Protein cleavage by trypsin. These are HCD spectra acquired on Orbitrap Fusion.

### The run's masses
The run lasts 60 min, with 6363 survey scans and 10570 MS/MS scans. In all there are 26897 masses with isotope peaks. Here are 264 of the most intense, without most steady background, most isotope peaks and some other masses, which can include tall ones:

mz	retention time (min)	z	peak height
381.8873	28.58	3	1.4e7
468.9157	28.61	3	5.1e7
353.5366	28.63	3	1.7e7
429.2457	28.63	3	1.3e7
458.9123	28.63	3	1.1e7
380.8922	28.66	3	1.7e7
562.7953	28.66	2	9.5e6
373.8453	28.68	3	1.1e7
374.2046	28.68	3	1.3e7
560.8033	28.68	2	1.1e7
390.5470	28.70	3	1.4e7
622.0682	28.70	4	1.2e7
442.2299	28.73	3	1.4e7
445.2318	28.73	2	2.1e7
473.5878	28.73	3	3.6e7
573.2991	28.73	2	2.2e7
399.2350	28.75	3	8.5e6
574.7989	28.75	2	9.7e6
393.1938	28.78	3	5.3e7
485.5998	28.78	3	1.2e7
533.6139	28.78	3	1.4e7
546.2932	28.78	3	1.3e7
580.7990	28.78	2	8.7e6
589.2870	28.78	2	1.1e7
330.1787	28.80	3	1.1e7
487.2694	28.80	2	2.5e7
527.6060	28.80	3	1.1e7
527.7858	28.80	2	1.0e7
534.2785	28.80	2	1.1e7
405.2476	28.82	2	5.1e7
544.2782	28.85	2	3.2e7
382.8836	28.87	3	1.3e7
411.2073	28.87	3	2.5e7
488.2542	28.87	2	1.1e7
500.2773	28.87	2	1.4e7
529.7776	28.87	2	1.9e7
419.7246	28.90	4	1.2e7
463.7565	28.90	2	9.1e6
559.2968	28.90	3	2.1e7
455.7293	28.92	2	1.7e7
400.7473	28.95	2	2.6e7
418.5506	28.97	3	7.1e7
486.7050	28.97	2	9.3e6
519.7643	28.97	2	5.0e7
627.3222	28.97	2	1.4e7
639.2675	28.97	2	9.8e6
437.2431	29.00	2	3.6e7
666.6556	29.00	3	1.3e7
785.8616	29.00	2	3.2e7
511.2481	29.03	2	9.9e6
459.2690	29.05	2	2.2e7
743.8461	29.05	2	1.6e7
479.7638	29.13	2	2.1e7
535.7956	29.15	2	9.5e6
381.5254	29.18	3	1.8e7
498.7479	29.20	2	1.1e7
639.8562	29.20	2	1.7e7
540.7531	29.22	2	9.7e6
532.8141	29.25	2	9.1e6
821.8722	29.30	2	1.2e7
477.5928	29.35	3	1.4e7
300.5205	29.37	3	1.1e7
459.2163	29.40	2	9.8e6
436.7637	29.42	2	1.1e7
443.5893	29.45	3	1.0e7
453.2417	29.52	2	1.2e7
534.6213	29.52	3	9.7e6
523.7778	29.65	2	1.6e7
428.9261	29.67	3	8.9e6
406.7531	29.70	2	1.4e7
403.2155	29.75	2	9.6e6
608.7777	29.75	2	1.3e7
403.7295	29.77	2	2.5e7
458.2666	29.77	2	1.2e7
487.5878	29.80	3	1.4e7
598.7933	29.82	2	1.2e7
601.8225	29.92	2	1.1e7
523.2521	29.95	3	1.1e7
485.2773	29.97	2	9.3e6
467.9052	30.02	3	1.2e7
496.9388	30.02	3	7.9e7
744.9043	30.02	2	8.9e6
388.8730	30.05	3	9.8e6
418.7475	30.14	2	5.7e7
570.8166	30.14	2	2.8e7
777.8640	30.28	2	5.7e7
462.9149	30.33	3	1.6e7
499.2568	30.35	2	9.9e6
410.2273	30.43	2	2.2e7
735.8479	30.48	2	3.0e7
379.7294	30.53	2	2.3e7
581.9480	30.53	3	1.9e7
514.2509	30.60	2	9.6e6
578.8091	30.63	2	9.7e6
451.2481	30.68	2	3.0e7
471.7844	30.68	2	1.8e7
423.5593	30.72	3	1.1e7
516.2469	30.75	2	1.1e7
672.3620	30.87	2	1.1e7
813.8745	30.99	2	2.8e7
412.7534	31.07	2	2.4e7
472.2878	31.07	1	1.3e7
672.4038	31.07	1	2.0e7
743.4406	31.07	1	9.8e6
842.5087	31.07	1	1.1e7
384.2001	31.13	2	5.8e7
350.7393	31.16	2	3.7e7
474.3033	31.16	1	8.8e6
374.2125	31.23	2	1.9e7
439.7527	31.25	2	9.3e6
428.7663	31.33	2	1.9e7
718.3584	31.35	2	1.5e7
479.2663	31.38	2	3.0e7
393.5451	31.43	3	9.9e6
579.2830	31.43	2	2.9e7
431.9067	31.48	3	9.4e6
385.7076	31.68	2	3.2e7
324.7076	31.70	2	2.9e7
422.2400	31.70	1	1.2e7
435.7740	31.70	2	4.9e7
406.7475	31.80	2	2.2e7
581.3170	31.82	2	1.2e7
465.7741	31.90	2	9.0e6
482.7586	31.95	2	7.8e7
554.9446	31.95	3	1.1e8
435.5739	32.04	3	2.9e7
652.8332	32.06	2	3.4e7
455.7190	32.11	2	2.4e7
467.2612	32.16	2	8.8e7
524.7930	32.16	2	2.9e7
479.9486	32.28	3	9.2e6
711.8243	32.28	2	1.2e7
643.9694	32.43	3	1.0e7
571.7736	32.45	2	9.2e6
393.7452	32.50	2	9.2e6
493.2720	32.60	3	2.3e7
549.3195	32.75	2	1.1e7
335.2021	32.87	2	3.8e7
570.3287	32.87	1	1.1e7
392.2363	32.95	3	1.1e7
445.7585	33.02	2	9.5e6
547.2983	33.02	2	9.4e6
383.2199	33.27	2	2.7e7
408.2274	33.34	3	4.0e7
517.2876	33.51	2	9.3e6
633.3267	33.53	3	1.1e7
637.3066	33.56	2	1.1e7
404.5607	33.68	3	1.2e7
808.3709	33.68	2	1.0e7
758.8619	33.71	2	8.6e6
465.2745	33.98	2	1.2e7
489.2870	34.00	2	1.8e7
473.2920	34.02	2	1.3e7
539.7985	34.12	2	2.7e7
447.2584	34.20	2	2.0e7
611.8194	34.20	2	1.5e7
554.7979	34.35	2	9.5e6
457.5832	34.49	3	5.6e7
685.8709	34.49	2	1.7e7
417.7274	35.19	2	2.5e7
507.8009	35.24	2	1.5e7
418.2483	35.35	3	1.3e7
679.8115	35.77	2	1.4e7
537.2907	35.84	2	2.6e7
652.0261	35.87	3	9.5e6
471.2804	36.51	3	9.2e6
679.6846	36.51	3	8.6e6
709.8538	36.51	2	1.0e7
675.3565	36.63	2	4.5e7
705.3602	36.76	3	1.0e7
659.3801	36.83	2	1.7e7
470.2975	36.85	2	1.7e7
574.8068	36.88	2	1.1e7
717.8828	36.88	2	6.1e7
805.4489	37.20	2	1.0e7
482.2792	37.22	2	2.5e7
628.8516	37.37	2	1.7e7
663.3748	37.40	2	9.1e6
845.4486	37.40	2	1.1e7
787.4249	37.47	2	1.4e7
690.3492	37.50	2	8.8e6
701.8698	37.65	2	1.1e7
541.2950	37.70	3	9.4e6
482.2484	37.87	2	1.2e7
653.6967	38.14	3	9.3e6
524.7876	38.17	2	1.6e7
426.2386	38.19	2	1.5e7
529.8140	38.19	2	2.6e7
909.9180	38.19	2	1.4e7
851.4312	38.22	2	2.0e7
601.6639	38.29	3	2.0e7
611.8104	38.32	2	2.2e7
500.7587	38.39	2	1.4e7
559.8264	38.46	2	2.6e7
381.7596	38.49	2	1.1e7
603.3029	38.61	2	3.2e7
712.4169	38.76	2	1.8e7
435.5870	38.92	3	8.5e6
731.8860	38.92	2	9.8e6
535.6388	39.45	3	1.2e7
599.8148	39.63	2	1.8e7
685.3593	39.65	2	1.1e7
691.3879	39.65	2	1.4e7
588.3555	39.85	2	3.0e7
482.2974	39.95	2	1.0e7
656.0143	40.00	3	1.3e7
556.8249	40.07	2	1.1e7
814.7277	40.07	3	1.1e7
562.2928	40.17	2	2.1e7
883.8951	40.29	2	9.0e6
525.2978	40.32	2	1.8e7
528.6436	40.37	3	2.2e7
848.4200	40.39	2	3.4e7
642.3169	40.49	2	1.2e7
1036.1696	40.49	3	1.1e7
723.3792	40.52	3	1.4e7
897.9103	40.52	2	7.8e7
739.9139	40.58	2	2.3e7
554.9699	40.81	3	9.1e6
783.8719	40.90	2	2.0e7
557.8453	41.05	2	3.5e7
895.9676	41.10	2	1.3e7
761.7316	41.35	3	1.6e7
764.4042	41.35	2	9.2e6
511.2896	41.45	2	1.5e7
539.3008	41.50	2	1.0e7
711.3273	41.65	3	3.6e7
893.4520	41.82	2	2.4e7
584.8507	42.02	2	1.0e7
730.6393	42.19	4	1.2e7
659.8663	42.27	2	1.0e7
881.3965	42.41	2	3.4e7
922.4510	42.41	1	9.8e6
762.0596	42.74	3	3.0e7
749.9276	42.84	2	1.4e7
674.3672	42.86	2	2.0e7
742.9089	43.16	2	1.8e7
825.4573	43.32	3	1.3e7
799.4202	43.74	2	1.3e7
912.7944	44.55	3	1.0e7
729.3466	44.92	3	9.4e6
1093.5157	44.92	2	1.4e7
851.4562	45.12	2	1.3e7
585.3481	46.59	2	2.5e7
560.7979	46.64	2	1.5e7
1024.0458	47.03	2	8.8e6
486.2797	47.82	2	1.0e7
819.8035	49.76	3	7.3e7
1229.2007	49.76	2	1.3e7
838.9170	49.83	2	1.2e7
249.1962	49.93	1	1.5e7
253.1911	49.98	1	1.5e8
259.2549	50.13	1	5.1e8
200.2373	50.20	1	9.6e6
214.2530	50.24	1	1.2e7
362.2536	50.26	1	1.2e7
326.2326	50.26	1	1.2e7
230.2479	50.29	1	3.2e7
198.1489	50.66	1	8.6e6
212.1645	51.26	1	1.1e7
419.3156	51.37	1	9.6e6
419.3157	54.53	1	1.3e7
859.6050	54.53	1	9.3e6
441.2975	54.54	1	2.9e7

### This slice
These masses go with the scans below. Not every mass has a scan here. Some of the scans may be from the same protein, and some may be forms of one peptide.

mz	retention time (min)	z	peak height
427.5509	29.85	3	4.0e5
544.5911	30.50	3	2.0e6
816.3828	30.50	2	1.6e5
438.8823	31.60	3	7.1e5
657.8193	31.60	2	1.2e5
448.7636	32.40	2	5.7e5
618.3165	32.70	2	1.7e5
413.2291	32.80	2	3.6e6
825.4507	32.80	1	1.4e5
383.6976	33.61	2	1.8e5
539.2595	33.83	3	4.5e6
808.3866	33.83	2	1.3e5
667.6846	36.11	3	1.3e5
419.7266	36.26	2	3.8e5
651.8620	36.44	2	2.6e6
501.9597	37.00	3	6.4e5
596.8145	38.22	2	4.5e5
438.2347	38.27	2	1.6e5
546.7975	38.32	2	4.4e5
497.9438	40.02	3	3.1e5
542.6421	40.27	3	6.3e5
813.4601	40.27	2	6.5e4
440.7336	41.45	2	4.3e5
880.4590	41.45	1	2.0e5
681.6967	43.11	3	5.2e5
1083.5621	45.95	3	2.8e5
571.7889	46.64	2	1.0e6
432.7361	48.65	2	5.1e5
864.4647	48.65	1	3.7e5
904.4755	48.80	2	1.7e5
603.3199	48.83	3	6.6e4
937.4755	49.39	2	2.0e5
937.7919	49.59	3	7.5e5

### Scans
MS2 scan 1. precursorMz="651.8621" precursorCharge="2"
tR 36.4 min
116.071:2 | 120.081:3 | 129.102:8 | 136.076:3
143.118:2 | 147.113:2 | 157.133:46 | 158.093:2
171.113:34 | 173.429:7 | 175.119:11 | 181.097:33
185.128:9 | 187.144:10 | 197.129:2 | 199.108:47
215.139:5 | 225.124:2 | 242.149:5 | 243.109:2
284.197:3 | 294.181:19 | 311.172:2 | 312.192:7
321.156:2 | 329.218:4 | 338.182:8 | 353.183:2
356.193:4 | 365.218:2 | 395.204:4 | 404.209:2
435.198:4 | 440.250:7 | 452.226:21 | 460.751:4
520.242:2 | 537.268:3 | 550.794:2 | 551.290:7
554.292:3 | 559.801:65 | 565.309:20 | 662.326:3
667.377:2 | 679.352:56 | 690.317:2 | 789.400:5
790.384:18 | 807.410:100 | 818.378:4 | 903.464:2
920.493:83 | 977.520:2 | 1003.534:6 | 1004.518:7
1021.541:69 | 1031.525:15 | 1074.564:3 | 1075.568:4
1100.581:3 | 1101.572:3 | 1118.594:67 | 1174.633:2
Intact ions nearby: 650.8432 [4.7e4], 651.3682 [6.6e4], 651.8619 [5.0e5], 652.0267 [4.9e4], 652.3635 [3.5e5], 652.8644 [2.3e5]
Suggested sequence: ALPTIQNINYR, very strong
Fragment annotation: 136.076 Y immonium; 157.133 a2; 158.093 y1-NH3; 171.113 int PT-CO; 175.119 y1; 181.097 int PT-H2O; 185.128 b2; 187.144 int TI-CO; 197.129 int TI-H2O; 199.108 int PT; 215.139 int TI; 242.149 int IQ; 243.109 int QN; 294.181 int LPT-H2O; 312.192 int LPT; 321.156 y2-NH3; 338.182 y2; 356.193 int IQN; 365.218 b4-H2O; 404.209 y6^2; 435.198 y3-NH3; 440.250 int PTIQ; 452.226 y3; 460.751 y7^2; 550.794 y9-H2O^2; 551.290 y9-NH3^2; 554.292 int PTIQN; 559.801 y9^2; 565.309 y4; 662.326 y5-NH3; 667.377 int PTIQNI; 679.352 y5; 790.384 y6-NH3; 807.410 y6; 903.464 y7-NH3; 920.493 y7; 1003.534 y8-H2O; 1004.518 y8-NH3; 1021.541 y8; 1100.581 y9-H2O; 1101.572 y9-NH3; 1118.594 y9

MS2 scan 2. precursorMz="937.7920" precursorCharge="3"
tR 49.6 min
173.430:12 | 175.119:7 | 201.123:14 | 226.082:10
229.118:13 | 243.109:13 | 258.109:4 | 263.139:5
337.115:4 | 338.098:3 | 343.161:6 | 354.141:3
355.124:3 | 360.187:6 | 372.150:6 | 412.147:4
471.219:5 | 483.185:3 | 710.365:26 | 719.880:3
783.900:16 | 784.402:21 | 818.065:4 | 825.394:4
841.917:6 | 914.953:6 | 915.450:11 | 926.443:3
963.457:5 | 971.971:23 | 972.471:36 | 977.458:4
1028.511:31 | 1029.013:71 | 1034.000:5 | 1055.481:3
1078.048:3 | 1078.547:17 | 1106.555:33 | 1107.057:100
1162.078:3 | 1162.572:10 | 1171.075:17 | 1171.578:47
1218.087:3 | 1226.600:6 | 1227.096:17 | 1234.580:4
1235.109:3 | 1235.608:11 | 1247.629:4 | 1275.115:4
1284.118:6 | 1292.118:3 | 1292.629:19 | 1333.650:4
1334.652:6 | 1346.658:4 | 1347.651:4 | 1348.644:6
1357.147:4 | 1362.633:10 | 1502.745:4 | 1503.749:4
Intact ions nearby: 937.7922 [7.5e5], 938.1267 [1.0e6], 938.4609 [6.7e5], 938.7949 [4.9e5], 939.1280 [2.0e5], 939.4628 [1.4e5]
Suggested sequence: VENQEGVLNFDEILRETDAFM[Oxidation]VAR, weak; alternatively VENQEGVINFDEILRETDAFM[Oxidation]VAR, weak
I/L variants: identical fragment masses.
Fragment annotation (best match): 175.119 y1; 201.123 a2; 229.118 b2; 343.161 b3; 354.141 int ENQ-H2O; 372.150 int ENQ; 471.219 b4; 710.365 y6; 783.900 y13^2; 784.402 y13^2 isotope; 825.394 y7; 914.953 y15^2; 915.450 y15^2 isotope; 926.443 y8; 963.457 y16-NH3^2; 971.971 y16^2; 972.471 y16^2 isotope; 1028.511 y17^2; 1029.013 y17^2 isotope; 1055.481 y9; 1078.048 y18^2; 1106.555 y19^2; 1162.078 y20-H2O^2; 1162.572 y20-NH3^2; 1171.075 y20^2; 1226.600 y21-NH3^2; 1227.096 y21-NH3^2 isotope; 1235.109 y21^2; 1292.118 y22^2; 1347.651 y23-H2O^2

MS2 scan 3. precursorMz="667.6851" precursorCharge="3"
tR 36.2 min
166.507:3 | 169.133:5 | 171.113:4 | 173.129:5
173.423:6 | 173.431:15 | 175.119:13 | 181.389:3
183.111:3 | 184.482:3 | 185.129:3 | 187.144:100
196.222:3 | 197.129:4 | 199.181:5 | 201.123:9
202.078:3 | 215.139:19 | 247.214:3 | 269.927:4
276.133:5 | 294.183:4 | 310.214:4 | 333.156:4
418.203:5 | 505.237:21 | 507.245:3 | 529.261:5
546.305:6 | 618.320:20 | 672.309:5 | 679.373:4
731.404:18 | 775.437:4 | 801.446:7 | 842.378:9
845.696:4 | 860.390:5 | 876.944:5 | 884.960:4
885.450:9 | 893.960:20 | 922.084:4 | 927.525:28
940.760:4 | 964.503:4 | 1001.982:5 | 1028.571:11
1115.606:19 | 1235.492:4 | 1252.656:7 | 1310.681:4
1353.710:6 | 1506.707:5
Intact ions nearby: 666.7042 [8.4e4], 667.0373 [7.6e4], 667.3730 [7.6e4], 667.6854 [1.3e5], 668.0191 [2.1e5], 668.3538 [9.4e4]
Suggested sequence: TITGFQTHSTPVLLSAGDR, very strong
Fragment annotation: 173.129 int LS-CO; 175.119 y1; 183.111 int LS-H2O; 187.144 a2; 197.129 b2-H2O; 201.123 int LS; 215.139 b2; 276.133 int FQ; 310.214 int PVL; 333.156 int GFQ; 418.203 y4; 505.237 y5; 618.320 y6; 731.404 y7; 884.960 y17-H2O^2; 885.450 y17-NH3^2; 893.960 y17^2; 927.525 y9; 1028.571 y10; 1115.606 y11; 1252.656 y12; 1353.710 y13

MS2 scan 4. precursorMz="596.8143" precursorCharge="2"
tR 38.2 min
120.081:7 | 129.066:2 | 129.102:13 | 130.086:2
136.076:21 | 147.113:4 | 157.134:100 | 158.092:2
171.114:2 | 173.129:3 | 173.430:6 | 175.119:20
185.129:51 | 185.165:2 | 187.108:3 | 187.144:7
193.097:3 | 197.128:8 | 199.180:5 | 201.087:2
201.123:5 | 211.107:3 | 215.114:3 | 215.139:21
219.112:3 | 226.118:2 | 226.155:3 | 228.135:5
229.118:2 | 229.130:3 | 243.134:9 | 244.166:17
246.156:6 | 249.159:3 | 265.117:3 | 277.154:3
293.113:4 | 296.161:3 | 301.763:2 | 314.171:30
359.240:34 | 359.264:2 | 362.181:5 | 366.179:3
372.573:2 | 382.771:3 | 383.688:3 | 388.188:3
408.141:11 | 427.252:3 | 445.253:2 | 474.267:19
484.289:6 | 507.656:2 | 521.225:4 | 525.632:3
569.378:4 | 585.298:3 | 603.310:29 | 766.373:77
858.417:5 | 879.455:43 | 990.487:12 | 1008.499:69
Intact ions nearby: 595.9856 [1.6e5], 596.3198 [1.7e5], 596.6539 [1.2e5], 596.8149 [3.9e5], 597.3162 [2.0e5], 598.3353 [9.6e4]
Suggested sequence: AIEIYEDIAR, very strong
Fragment annotation: 136.076 Y immonium; 157.134 a2; 158.092 y1-NH3; 175.119 y1; 185.129 b2; 201.123 int DI-CO; 215.139 int IE-CO; 229.118 int DI; 229.130 y2-NH3; 243.134 int IE; 246.156 y2; 249.159 int IY-CO; 265.117 int YE-CO; 277.154 int IY; 293.113 int YE; 296.161 b3-H2O; 314.171 b3; 359.240 y3; 383.688 y6^2; 408.141 int YED; 427.252 b4; 474.267 y4; 521.225 int IYED; 585.298 y5-H2O; 603.310 y5; 766.373 y6; 879.455 y7; 990.487 y8-H2O; 1008.499 y8

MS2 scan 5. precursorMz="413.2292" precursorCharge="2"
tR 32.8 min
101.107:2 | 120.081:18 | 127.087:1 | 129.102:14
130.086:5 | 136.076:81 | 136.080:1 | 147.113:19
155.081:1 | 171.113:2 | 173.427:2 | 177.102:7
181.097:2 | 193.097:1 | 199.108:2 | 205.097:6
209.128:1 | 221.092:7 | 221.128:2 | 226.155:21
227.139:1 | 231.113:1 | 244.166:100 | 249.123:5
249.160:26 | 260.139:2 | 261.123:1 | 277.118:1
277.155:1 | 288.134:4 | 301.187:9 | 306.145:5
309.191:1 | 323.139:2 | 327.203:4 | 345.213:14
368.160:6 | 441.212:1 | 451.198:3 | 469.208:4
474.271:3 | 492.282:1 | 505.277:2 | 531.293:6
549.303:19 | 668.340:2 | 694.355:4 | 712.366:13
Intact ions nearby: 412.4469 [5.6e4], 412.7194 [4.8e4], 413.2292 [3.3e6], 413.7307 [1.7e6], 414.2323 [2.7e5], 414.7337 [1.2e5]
Suggested sequence: IYGFTPK, very strong
Fragment annotation: 101.107 K immonium; 120.081 F immonium; 129.102 y1-H2O; 130.086 y1-NH3; 136.076 Y immonium; 147.113 y1; 171.113 int TP-CO; 177.102 int GF-CO; 181.097 int TP-H2O; 193.097 int YG-CO; 199.108 int TP; 205.097 int GF; 221.092 int YG; 221.128 int FT-CO; 226.155 y2-H2O; 227.139 y2-NH3; 231.113 int FT-H2O; 244.166 y2; 249.123 int FT; 249.160 a2; 277.155 b2; 288.134 int GFT-H2O; 306.145 int GFT; 327.203 y3-H2O; 345.213 y3; 368.160 int YGF; 469.208 int YGFT; 474.271 y4-H2O; 492.282 y4; 531.293 y5-H2O; 549.303 y5; 694.355 y6-H2O; 712.366 y6

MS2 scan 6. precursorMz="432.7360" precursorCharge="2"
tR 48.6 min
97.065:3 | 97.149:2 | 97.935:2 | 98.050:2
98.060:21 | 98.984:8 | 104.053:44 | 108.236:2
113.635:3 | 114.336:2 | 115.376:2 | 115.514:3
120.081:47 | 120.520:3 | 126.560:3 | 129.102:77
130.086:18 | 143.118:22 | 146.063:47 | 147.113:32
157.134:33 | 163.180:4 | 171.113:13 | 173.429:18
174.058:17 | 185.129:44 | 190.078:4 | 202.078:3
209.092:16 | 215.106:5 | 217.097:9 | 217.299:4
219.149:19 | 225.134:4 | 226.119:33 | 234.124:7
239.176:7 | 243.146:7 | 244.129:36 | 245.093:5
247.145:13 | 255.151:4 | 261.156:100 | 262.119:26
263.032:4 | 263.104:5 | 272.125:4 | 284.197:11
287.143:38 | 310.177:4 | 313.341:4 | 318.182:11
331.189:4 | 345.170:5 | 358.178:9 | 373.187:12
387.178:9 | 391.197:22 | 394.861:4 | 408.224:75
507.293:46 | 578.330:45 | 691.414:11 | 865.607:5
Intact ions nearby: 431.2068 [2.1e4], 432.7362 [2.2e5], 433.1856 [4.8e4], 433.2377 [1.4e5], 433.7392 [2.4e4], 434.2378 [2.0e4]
Suggested sequence: [Acetyl]-MLAVFNK, very strong
Fragment annotation: 104.053 M immonium; 120.081 F immonium; 129.102 y1-H2O; 130.086 y1-NH3; 143.118 int AV-CO; 146.063 a1; 147.113 y1; 157.134 int LA-CO; 171.113 int AV; 174.058 b1; 185.129 int LA; 219.149 int VF-CO; 234.124 int FN-CO; 243.146 y2-H2O; 244.129 y2-NH3; 247.145 int VF; 261.156 y2; 262.119 int FN; 284.197 int LAV; 287.143 b2; 318.182 int AVF; 358.178 b3; 391.197 y3-NH3; 408.224 y3; 507.293 y4; 578.330 y5; 691.414 y6

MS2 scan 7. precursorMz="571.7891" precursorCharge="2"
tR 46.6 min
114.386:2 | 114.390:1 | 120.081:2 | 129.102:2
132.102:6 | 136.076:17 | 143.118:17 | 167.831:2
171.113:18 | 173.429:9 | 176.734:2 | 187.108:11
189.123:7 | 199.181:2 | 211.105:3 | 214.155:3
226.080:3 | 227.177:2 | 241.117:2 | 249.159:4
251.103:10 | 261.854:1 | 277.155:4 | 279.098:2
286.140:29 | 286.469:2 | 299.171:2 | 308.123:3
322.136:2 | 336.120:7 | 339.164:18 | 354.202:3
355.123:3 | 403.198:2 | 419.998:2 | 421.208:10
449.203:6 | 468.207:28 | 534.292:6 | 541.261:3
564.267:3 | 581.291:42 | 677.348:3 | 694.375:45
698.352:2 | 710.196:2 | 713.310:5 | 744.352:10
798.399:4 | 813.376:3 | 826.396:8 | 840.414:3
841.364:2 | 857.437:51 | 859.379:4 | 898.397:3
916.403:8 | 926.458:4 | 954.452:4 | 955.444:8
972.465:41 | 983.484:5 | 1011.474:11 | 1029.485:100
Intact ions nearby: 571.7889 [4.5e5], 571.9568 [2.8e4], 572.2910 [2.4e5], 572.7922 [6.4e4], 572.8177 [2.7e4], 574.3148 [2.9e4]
Suggested sequence: LGDYLLEQGL with a sodium ion in place of a proton (+21.982 Da) (unlocalised), weak; alternatively LGDYLIEQGL and a sodium ion in place of a proton (+21.982 Da), position not fixed by the fragments, weak
I/L variants: identical fragment masses.
Fragment annotation (best match): 132.102 y1; 136.076 Y immonium; 143.118 a2; 171.113 b2; 189.123 y2; 199.181 int LL-CO; 227.177 int LL; 249.159 int YL-CO; 251.103 int DY-CO; 277.155 int YL; 279.098 int DY; 286.140 b3; 299.171 y3-H2O; 336.120 int GDY; 421.208 a4; 449.203 b4; 468.207 y4; 541.261 int YLLE[Cation:Na]; 564.267 y5-NH3; 581.291 y5; 677.348 y6-NH3; 694.375 y6; 798.399 a7; 826.396 b7; 840.414 y7-NH3; 857.437 y7; 926.458 a8; 954.452 b8; 955.444 y8-NH3; 972.465 y8; 983.484 a9; 1011.474 b9; 1029.485 y9

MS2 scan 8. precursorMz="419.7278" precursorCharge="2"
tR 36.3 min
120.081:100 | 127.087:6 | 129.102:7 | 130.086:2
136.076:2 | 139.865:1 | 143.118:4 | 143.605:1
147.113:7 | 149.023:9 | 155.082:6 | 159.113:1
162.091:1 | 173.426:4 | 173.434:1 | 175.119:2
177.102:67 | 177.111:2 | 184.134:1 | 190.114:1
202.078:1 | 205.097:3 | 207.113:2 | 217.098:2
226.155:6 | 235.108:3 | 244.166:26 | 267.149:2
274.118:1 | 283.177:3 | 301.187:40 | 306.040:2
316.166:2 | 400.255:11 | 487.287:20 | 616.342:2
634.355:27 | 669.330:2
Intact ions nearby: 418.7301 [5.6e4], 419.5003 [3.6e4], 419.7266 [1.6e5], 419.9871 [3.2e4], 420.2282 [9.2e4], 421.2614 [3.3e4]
Suggested sequence: GFFSVGPK, strong
Fragment annotation: 120.081 F immonium; 127.087 int GP-CO; 129.102 y1-H2O; 130.086 y1-NH3; 147.113 y1; 155.082 int GP; 177.102 a2; 205.097 b2; 207.113 int FS-CO; 217.098 int FS-H2O; 226.155 y2-H2O; 235.108 int FS; 244.166 y2; 283.177 y3-H2O; 301.187 y3; 400.255 y4; 487.287 y5; 616.342 y6-H2O; 634.355 y6

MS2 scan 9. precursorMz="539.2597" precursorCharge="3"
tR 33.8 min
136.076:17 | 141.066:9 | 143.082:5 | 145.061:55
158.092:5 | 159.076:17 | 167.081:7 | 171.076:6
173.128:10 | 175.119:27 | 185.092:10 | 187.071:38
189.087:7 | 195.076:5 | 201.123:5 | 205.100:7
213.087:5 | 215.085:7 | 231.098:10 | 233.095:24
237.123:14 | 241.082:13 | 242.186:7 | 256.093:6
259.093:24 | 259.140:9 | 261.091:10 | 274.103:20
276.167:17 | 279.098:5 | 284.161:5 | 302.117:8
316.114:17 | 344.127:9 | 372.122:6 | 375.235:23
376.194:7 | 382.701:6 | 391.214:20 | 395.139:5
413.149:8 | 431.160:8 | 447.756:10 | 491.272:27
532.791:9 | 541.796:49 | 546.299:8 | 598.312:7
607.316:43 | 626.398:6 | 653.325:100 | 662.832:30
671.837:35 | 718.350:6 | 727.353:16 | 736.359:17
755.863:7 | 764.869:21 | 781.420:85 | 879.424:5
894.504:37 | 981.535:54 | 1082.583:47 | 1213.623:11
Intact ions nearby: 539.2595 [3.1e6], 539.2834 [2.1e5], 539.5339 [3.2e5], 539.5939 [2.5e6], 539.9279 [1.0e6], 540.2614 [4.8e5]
Suggested sequence: SGEEMTSLKDYVTR, very strong
Fragment annotation: 136.076 Y immonium; 145.061 b2; 158.092 y1-NH3; 159.076 int GE-CO; 171.076 int TS-H2O; 173.128 int SL-CO; 175.119 y1; 187.071 int GE; 189.087 int TS; 201.123 int SL; 205.100 int MT-CO; 215.085 int MT-H2O; 231.098 int EE-CO; 233.095 int MT; 241.082 int EE-H2O; 242.186 int LK; 256.093 b3-H2O; 259.093 int EE; 259.140 y2-NH3; 261.091 int EM; 274.103 b3; 276.167 y2; 279.098 int DY; 316.114 int GEE; 375.235 y3; 382.701 y6-NH3^2; 391.214 y6^2; 447.756 y7^2; 491.272 y8^2; 532.791 y9-H2O^2; 541.796 y9^2; 598.312 y10-H2O^2; 607.316 y10^2; 653.325 y5; 662.832 y11-H2O^2; 671.837 y11^2; 727.353 y12-H2O^2; 736.359 y12^2; 755.863 y13-H2O^2; 764.869 y13^2; 781.420 y6; 894.504 y7; 981.535 y8; 1082.583 y9; 1213.623 y10

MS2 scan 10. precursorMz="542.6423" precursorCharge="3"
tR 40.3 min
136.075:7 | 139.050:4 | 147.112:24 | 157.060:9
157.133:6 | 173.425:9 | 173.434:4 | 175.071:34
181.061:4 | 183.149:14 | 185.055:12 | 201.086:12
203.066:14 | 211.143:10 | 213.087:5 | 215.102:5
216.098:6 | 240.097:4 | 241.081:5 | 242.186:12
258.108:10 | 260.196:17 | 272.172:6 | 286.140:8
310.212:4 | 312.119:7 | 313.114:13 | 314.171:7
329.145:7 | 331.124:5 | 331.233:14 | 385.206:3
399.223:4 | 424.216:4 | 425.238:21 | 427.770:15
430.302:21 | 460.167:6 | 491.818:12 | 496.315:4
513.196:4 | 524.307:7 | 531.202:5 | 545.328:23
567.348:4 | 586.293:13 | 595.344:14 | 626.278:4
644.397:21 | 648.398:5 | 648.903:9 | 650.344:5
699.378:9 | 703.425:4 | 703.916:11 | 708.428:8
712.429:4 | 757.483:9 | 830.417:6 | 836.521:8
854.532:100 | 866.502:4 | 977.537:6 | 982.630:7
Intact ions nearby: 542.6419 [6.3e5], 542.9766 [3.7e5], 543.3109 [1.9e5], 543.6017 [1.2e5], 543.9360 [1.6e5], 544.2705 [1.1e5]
Suggested sequence: DSQEALKPLVDVALK, very strong
Fragment annotation: 147.112 y1; 175.071 a2; 183.149 int PL-CO; 185.055 b2-H2O; 201.086 int EA; 203.066 b2; 211.143 int PL; 215.102 int VD; 216.098 int SQ; 240.097 int QE-H2O; 242.186 y2-H2O; 258.108 int QE; 260.196 y2; 286.140 int DVA; 310.212 int PLV; 313.114 b3-H2O; 314.171 int EAL; 329.145 int QEA; 331.124 b3; 331.233 y3; 385.206 int VDVA; 399.223 int DVAL; 425.238 int PLVD; 427.770 y8^2; 430.302 y4; 460.167 b4; 491.818 y9^2; 513.196 b5-H2O; 524.307 int PLVDV; 531.202 b5; 545.328 y5; 595.344 int PLVDVA; 626.278 b6-H2O; 644.397 y6; 648.398 y12^2; 703.425 y13-H2O^2; 703.916 y13-NH3^2; 712.429 y13^2; 757.483 y7; 836.521 y8-H2O; 854.532 y8; 982.630 y9

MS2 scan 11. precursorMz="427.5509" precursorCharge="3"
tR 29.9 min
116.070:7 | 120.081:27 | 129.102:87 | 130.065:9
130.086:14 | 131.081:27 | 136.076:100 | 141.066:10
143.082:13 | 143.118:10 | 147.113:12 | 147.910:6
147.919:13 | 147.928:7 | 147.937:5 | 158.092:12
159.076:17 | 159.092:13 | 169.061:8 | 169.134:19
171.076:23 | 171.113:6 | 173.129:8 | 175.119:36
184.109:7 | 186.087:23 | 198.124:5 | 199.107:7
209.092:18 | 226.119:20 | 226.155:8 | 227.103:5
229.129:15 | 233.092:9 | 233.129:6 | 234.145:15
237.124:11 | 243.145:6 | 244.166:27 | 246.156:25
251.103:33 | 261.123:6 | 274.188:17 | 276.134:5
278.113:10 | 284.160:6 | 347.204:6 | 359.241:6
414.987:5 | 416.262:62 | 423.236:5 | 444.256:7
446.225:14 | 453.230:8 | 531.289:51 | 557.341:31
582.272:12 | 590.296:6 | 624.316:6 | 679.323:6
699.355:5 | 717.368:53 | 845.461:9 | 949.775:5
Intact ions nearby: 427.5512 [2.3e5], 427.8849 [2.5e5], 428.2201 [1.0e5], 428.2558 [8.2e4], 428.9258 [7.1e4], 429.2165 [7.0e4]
Suggested sequence: GTYNKWDGIAR, very strong
Fragment annotation: 131.081 a2; 136.076 Y immonium; 141.066 b2-H2O; 143.118 int GI-CO; 158.092 y1-NH3; 159.076 b2; 159.092 W immonium; 171.113 int GI; 175.119 y1; 229.129 y2-NH3; 243.145 int NK; 246.156 y2; 278.113 int YN; 359.241 y3; 416.262 y4; 423.236 y7^2; 531.289 y5; 699.355 y6-H2O; 717.368 y6; 845.461 y7

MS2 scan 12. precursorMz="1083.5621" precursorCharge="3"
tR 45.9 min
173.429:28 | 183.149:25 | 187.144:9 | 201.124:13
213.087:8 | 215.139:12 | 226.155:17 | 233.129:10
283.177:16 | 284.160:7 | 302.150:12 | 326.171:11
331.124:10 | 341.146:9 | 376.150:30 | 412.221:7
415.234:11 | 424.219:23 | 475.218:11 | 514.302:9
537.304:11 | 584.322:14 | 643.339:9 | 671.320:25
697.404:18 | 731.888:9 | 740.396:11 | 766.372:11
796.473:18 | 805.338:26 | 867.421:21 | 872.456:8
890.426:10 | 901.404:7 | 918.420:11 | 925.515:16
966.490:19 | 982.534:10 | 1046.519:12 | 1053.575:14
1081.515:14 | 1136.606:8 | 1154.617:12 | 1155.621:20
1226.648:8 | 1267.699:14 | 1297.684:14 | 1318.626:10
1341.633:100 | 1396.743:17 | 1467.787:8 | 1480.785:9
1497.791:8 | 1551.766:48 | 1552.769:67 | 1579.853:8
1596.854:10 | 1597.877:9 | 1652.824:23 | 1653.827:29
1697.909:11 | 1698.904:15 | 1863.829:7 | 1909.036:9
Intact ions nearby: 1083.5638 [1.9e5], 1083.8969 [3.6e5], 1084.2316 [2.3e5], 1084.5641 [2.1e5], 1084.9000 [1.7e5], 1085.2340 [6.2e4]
Suggested sequence: PKPGFLVEGQTIETVTPIPYDVTNDLKGGY, very strong
Fragment annotation: 187.144 int TI-CO; 201.124 int TV; 215.139 int TI; 226.155 b2; 283.177 int KPG; 302.150 int PGF; 331.124 int TND; 376.150 int PYD; 415.234 int PGFL; 424.219 y4; 475.218 int PYDV; 514.302 int PGFLV; 537.304 y5; 671.320 y12^2; 740.396 b14-H2O^2; 766.372 y7; 867.421 y8; 925.515 b9; 966.490 y9; 1053.575 b10; 1081.515 y10; 1136.606 b11-H2O; 1154.617 b11; 1267.699 b12; 1341.633 y12; 1396.743 b13; 1497.791 b14; 1551.766 y14; 1552.769 y14 isotope; 1596.854 b15; 1652.824 y15; 1653.827 y15 isotope; 1697.909 b16; 1698.904 b16 isotope

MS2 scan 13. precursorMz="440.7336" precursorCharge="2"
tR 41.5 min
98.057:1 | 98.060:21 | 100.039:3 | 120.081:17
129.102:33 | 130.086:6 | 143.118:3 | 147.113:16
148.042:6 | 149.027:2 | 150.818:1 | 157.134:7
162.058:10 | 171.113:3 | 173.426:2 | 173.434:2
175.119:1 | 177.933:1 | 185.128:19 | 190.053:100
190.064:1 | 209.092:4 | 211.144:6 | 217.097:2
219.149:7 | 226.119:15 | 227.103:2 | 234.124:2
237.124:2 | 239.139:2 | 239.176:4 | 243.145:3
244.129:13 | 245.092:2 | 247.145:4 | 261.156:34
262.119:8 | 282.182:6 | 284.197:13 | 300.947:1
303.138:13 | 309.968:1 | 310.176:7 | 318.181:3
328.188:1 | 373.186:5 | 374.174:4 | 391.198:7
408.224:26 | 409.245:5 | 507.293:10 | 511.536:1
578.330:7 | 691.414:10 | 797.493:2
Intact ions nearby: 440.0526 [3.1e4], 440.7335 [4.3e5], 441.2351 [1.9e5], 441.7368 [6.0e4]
Against scan 6, this peptide measures about 16.00 Da heavier. The peaks in common include that scan's y1, y2, y3, y4, y5 and y6. Moved by the same mass: that scan's b1 to 190.053, b2 to 303.138, b3 to 374.174.
Suggested sequence: [Acetyl]-M[Oxidation]LAVFNK, very strong
Fragment annotation: 120.081 F immonium; 129.102 y1-H2O; 130.086 y1-NH3; 143.118 int AV-CO; 147.113 y1; 157.134 int LA-CO; 162.058 a1; 171.113 int AV; 185.128 int LA; 190.053 b1; 219.149 int VF-CO; 234.124 int FN-CO; 239.139 b2-CH4SO; 243.145 y2-H2O; 244.129 y2-NH3; 247.145 int VF; 261.156 y2; 262.119 int FN; 284.197 int LAV; 303.138 b2; 310.176 b3-CH4SO; 318.181 int AVF; 374.174 b3; 391.198 y3-NH3; 408.224 y3; 409.245 b4-CH4SO; 507.293 y4; 578.330 y5; 691.414 y6

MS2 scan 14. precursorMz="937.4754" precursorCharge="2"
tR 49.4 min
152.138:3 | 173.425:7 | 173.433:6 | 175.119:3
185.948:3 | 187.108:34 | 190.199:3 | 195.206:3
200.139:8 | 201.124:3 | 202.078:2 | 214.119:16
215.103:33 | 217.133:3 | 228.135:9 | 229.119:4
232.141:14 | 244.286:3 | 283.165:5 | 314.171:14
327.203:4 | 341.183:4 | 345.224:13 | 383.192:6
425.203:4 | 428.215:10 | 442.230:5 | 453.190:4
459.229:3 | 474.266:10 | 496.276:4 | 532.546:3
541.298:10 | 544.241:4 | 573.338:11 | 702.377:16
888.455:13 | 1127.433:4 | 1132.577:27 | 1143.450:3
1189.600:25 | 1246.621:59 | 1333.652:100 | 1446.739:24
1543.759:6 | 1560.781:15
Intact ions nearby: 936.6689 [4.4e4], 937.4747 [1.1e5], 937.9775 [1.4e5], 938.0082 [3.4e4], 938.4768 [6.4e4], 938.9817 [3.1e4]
Suggested sequence: DVVNLSGGPFWEVELGR, very strong
Fragment annotation: 175.119 y1; 187.108 a2; 200.139 int NL-CO; 201.124 int LS; 214.119 int VN; 215.103 b2; 228.135 int NL; 229.119 int EV; 232.141 y2; 314.171 b3; 327.203 int VNL; 345.224 y3; 428.215 b4; 474.266 y4; 541.298 b5; 544.241 int WEVE; 573.338 y5; 702.377 y6; 888.455 y7; 1132.577 y9; 1189.600 y10; 1246.621 y11; 1333.652 y12; 1446.739 y13; 1543.759 y14-NH3; 1560.781 y14

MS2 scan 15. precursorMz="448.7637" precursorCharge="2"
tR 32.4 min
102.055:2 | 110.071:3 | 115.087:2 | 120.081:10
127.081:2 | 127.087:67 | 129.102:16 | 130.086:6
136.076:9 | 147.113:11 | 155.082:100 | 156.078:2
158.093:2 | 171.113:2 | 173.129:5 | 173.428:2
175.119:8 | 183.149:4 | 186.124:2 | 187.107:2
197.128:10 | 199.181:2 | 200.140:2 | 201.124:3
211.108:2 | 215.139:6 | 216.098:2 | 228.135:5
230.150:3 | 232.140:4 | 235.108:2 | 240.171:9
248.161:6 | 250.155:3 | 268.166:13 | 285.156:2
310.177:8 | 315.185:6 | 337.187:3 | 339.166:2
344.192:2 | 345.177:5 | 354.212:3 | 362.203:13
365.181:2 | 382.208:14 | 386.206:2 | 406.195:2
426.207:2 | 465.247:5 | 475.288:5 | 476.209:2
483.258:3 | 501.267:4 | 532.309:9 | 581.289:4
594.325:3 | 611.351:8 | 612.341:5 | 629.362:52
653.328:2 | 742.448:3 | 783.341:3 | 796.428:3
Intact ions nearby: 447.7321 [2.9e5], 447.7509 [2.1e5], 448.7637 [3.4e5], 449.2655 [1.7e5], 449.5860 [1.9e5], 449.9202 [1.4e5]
Suggested sequence: GPLPGINTK, very strong
Fragment annotation: 127.087 a2; 129.102 y1-H2O; 130.086 y1-NH3; 147.113 y1; 155.082 b2; 171.113 int GI; 200.140 int IN-CO; 216.098 int NT; 228.135 int IN; 230.150 y2-H2O; 240.171 a3; 248.161 y2; 250.155 b3-H2O; 268.166 b3; 285.156 int GIN; 315.185 y6^2; 344.192 y3-H2O; 345.177 y3-NH3; 362.203 y3; 382.208 int PGIN; 386.206 int GINT; 475.288 y4; 483.258 int PGINT; 532.309 y5; 611.351 y6-H2O; 612.341 y6-NH3; 629.362 y6; 742.448 y7

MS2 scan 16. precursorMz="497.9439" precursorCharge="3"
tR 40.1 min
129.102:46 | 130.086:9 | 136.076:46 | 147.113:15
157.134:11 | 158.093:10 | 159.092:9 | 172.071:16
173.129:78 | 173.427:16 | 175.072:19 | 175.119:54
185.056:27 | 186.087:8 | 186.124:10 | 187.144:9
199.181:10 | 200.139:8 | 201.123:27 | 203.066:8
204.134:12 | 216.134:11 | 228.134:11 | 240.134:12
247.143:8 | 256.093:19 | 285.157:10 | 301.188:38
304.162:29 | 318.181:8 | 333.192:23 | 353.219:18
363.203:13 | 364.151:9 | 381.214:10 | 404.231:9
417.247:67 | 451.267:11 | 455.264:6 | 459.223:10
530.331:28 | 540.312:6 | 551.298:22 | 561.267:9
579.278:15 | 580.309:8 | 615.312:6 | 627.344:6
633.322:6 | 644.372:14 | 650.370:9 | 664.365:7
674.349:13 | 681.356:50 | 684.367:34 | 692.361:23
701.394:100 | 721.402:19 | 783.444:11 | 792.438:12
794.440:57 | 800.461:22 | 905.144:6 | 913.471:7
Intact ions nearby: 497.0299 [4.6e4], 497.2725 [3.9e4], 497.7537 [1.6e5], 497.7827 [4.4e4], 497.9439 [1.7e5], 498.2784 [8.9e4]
Suggested sequence: SKFESLVGNLIER, very strong
Fragment annotation: 158.093 y1-NH3; 175.119 y1; 216.134 b2; 285.157 int GNL; 304.162 y2; 363.203 b3; 364.151 int FES; 417.247 y3; 530.331 y4; 561.267 b5-H2O; 579.278 b5; 627.344 y5-NH3; 644.372 y5; 664.365 a6; 674.349 b6-H2O; 684.367 y6-NH3; 692.361 b6; 701.394 y6; 783.444 y7-NH3; 800.461 y7
Probably co-isolated: DSAAVFAWK, charge 2, m/z 497.75; its peaks: 147.113 y1; 203.066 b2; 333.192 y2; 404.231 y3; 551.298 y4; 650.370 y5; 721.402 y6; 792.438 y7

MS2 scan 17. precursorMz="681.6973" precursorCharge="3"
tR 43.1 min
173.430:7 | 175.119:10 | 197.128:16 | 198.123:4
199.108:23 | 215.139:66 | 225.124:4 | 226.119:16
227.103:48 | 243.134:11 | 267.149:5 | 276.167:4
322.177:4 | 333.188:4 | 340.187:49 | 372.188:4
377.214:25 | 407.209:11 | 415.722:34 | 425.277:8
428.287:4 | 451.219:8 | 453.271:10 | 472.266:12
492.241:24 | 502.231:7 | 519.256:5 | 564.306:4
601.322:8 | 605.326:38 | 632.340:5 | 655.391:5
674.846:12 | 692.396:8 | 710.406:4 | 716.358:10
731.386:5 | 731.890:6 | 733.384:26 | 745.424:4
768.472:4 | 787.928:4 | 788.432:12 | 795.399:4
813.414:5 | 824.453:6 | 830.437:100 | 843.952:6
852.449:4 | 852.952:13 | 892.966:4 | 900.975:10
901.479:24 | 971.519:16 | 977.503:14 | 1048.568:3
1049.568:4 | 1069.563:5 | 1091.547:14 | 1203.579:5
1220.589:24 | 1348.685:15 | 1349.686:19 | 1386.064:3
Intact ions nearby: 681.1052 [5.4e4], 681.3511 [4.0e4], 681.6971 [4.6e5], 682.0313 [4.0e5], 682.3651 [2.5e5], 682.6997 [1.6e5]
Suggested sequence: ELPELLKENFPQLDTTR, very strong
Fragment annotation: 175.119 y1; 198.123 int PQ-CO; 199.108 int PE-CO; 215.139 a2; 225.124 b2-H2O; 226.119 int PQ; 227.103 int PE; 243.134 b2; 276.167 y2; 322.177 b3-H2O; 340.187 b3; 372.188 int KEN; 377.214 y3; 407.209 y7-NH3^2; 415.722 y7^2; 451.219 b4-H2O; 453.271 int LPEL; 492.241 y4; 519.256 int KENF; 564.306 b5-H2O; 605.326 y5; 674.846 y11^2; 710.406 int PELLKE; 716.358 y6-NH3; 731.386 y12^2; 731.890 y12^2 isotope; 733.384 y6; 787.928 y13^2; 813.414 y7-NH3; 830.437 y7; 852.449 y14^2; 900.975 y15^2; 977.503 y8; 1048.568 b9-H2O; 1049.568 b9-H2O isotope; 1091.547 y9; 1220.589 y10; 1348.685 y11; 1349.686 y11 isotope

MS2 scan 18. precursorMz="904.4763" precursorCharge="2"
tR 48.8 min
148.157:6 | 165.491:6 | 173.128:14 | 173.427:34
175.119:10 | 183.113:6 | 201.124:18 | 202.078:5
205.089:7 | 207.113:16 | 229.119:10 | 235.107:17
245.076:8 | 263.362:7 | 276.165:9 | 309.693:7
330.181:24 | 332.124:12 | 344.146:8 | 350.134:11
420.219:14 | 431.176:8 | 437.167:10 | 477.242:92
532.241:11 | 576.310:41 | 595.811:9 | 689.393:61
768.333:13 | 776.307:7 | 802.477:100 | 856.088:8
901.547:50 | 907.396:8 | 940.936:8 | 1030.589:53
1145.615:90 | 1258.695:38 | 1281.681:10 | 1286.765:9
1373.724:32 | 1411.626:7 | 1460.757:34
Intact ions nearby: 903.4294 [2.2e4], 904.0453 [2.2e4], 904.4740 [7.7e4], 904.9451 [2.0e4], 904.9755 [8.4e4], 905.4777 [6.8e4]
Suggested sequence: LSFSDLDEVILVGGSTR, very strong
Fragment annotation: 173.128 a2; 175.119 y1; 183.113 b2-H2O; 201.124 b2; 207.113 int SF-CO; 229.119 int DL; 235.107 int SF; 245.076 int DE; 276.165 y2; 330.181 b3-H2O; 332.124 int FSD-H2O; 344.146 int DLD; 350.134 int FSD; 420.219 y4; 431.176 int SDLD; 437.167 int SFSD; 477.242 y5; 532.241 b5-H2O; 576.310 y6; 689.393 y7; 802.477 y8; 901.547 y9; 907.396 b8; 1030.589 y10; 1145.615 y11; 1258.695 y12; 1373.724 y13; 1460.757 y14

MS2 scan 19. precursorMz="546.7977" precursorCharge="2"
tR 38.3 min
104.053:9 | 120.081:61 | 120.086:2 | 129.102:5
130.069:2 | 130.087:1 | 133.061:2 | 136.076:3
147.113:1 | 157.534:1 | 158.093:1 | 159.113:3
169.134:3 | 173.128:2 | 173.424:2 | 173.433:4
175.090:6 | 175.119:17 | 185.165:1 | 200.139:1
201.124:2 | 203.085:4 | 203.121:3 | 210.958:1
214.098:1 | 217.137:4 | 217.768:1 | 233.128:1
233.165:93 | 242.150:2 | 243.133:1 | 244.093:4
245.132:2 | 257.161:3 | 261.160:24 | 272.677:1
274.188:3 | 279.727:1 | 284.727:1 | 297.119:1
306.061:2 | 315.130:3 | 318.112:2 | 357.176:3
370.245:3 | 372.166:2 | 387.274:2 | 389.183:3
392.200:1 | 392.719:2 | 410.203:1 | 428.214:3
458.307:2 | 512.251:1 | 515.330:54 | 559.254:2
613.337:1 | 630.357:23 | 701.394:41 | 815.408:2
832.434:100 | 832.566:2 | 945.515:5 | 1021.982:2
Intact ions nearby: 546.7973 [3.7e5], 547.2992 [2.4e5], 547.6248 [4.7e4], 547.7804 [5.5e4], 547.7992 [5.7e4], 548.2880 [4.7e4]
Suggested sequence: FIMAN[Deamidated]GALVR, very strong
Fragment annotation: 104.053 M immonium; 120.081 F immonium; 158.093 y1-NH3; 175.090 int MA-CO; 175.119 y1; 203.085 int MA; 217.137 int IM-CO; 233.165 a2; 242.150 int GAL; 244.093 int AN[Deamidated]G; 245.132 int IM; 257.161 y2-NH3; 261.160 b2; 274.188 y2; 315.130 int AN[Deamidated]GA; 318.112 int MAN[Deamidated]; 357.176 int N[Deamidated]GAL; 370.245 y3-NH3; 387.274 y3; 392.200 b3; 458.307 y4; 515.330 y5; 630.357 y6; 701.394 y7; 815.408 y8-NH3; 832.434 y8; 945.515 y9

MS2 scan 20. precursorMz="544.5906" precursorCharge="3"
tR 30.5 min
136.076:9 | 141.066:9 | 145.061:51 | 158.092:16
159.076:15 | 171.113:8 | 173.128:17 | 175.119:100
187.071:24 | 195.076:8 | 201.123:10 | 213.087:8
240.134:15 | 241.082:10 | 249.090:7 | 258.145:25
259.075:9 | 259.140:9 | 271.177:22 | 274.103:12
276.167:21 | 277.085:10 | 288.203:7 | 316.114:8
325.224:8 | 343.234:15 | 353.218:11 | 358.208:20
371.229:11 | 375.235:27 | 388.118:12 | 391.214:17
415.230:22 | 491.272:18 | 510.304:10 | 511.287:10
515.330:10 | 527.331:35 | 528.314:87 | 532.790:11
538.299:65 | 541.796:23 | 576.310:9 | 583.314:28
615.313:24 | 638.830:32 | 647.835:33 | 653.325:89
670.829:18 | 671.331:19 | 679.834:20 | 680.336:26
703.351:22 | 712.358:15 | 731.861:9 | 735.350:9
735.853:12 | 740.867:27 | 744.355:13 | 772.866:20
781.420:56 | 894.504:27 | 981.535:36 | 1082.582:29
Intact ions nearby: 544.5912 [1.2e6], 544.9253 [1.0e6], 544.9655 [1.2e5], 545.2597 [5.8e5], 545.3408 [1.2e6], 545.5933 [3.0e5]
Relative to scan 9, the neutral mass is about 15.99 Da heavier. Recurring here: scan 9's y5, y6, y6^2, y7, y8, y8^2, y9 and y9^2. Moved by the same mass, divided by the ion's charge: scan 9's y10^2 to 615.313, y11^2 to 679.834, y12^2 to 744.355, y13^2 to 772.866.
Suggested sequence: SGEEM[Oxidation]TSLKDYVTR, very strong
Fragment annotation: 136.076 Y immonium; 145.061 b2; 158.092 y1-NH3; 159.076 int GE-CO; 173.128 int SL-CO; 175.119 y1; 187.071 int GE; 201.123 int SL; 249.090 int M[Oxidation]T; 259.075 int EM[Oxidation]-H2O; 259.140 y2-NH3; 274.103 b3; 276.167 y2; 277.085 int EM[Oxidation]; 316.114 int GEE; 358.208 y3-NH3; 375.235 y3; 391.214 y6^2; 491.272 y8^2; 532.790 y9-H2O^2; 538.299 y4; 541.796 y9^2; 583.314 y10-CH4SO^2; 615.313 y10^2; 647.835 y11-CH4SO^2; 653.325 y5; 670.829 y11-H2O^2; 671.331 y11-H2O^2 isotope; 679.834 y11^2; 680.336 y11^2 isotope; 712.358 y12-CH4SO^2; 735.350 y12-H2O^2; 735.853 y12-H2O^2 isotope; 740.867 y13-CH4SO^2; 744.355 y12^2; 772.866 y13^2; 781.420 y6; 894.504 y7; 981.535 y8; 1082.582 y9

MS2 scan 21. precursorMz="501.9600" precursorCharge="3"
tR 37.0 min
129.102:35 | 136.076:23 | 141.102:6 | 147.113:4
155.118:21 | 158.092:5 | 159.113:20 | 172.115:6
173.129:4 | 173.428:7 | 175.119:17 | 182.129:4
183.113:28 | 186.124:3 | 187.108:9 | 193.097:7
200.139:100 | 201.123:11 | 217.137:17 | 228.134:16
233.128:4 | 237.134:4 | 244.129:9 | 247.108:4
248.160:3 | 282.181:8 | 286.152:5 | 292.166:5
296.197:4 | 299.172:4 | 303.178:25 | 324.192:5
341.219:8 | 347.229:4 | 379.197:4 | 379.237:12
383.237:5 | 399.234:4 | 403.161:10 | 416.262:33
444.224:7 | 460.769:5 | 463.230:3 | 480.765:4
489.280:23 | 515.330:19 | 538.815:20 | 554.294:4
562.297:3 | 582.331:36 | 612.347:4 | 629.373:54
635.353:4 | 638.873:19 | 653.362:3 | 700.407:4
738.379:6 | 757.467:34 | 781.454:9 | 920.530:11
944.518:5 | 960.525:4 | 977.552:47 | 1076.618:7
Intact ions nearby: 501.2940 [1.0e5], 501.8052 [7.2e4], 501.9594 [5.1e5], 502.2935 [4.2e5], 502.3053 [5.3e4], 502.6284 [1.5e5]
Suggested sequence: NLLSVGYKNVIGAR, very strong
Fragment annotation: 136.076 Y immonium; 158.092 y1-NH3; 159.113 int SV-CO; 173.129 int LS-CO; 175.119 y1; 183.113 int LS-H2O; 187.108 int SV; 200.139 a2; 201.123 int LS; 228.134 b2; 244.129 int SVG; 286.152 y3-NH3; 292.166 int YK; 303.178 y3; 324.192 b3-NH3; 341.219 b3; 379.237 y7^2; 399.234 y4-NH3; 416.262 y4; 460.769 y8^2; 463.230 int GYKN; 480.765 y9-NH3^2; 489.280 y9^2; 515.330 y5; 538.815 y10^2; 582.331 y11^2; 612.347 y6-NH3; 629.373 y6; 638.873 y12^2; 757.467 y7; 920.530 y8; 960.525 y9-NH3; 977.552 y9; 1076.618 y10

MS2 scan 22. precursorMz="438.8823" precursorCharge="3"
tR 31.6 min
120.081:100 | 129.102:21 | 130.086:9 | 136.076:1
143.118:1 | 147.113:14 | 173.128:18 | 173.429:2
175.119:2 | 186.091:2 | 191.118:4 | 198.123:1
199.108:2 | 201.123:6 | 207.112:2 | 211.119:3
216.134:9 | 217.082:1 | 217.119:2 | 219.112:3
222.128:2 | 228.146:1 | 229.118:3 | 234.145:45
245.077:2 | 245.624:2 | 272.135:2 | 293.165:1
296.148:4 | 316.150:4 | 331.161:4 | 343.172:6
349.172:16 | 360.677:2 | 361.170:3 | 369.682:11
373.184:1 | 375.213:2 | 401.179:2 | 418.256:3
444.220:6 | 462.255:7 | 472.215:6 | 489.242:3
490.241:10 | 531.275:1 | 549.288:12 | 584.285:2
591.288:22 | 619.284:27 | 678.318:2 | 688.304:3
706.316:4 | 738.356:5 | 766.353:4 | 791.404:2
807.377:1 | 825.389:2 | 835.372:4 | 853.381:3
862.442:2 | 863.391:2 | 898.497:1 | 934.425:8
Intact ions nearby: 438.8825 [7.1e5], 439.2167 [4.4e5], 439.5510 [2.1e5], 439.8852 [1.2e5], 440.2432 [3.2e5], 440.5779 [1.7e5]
Suggested sequence: FARDEFSLDSK, very strong
Fragment annotation: 120.081 F immonium; 129.102 y1-H2O; 130.086 y1-NH3; 147.113 y1; 173.128 int SL-CO; 191.118 a2; 201.123 int SL; 216.134 y2-H2O; 217.082 int DE-CO; 217.119 y2-NH3; 219.112 b2; 228.146 int AR; 229.118 int LD; 234.145 y2; 245.077 int DE; 245.624 b4^2; 272.135 int RD; 316.150 int SLD; 331.161 y3-H2O; 343.172 int ARD; 349.172 y3; 375.213 b3; 401.179 int RDE; 462.255 y4; 472.215 int ARDE; 490.241 b4; 531.275 y5-H2O; 549.288 y5; 584.285 y10^2; 591.288 a5; 619.284 b5; 738.356 a6; 766.353 b6; 825.389 a7; 835.372 b7-H2O; 853.381 b7

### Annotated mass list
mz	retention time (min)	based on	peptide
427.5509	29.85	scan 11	GTYNKWDGIAR
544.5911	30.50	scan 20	SGEEM[Oxidation]TSLKDYVTR
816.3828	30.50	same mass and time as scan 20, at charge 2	SGEEM[Oxidation]TSLKDYVTR
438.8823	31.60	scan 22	FARDEFSLDSK
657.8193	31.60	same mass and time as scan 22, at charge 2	FARDEFSLDSK
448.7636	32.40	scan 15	GPLPGINTK
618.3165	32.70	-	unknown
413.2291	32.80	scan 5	IYGFTPK
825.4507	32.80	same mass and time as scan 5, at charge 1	IYGFTPK
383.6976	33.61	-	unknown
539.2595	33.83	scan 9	SGEEMTSLKDYVTR
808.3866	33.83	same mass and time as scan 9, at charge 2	SGEEMTSLKDYVTR
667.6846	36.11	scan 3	TITGFQTHSTPVLLSAGDR
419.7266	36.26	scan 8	GFFSVGPK
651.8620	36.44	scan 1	ALPTIQNINYR
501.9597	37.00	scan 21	NLLSVGYKNVIGAR
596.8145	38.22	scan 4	AIEIYEDIAR
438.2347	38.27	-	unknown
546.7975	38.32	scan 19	FIMAN[Deamidated]GALVR
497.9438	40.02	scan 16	SKFESLVGNLIER
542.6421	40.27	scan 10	DSQEALKPLVDVALK
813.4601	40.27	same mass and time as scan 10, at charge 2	DSQEALKPLVDVALK
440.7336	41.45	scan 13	[Acetyl]-M[Oxidation]LAVFNK
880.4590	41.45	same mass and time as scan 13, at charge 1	[Acetyl]-M[Oxidation]LAVFNK
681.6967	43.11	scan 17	ELPELLKENFPQLDTTR
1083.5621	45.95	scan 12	PKPGFLVEGQTIETVTPIPYDVTNDLKGGY
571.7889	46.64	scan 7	LGDYLLEQGL + a sodium ion in place of a proton (+21.982 Da) (site open) (I or L uncertain)
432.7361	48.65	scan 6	[Acetyl]-MLAVFNK
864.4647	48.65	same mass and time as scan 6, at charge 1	[Acetyl]-MLAVFNK
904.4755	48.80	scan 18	LSFSDLDEVILVGGSTR
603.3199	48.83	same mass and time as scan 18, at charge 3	LSFSDLDEVILVGGSTR
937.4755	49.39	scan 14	DVVNLSGGPFWEVELGR
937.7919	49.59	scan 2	VENQEGVLNFDEILRETDAFM[Oxidation]VAR (I or L uncertain)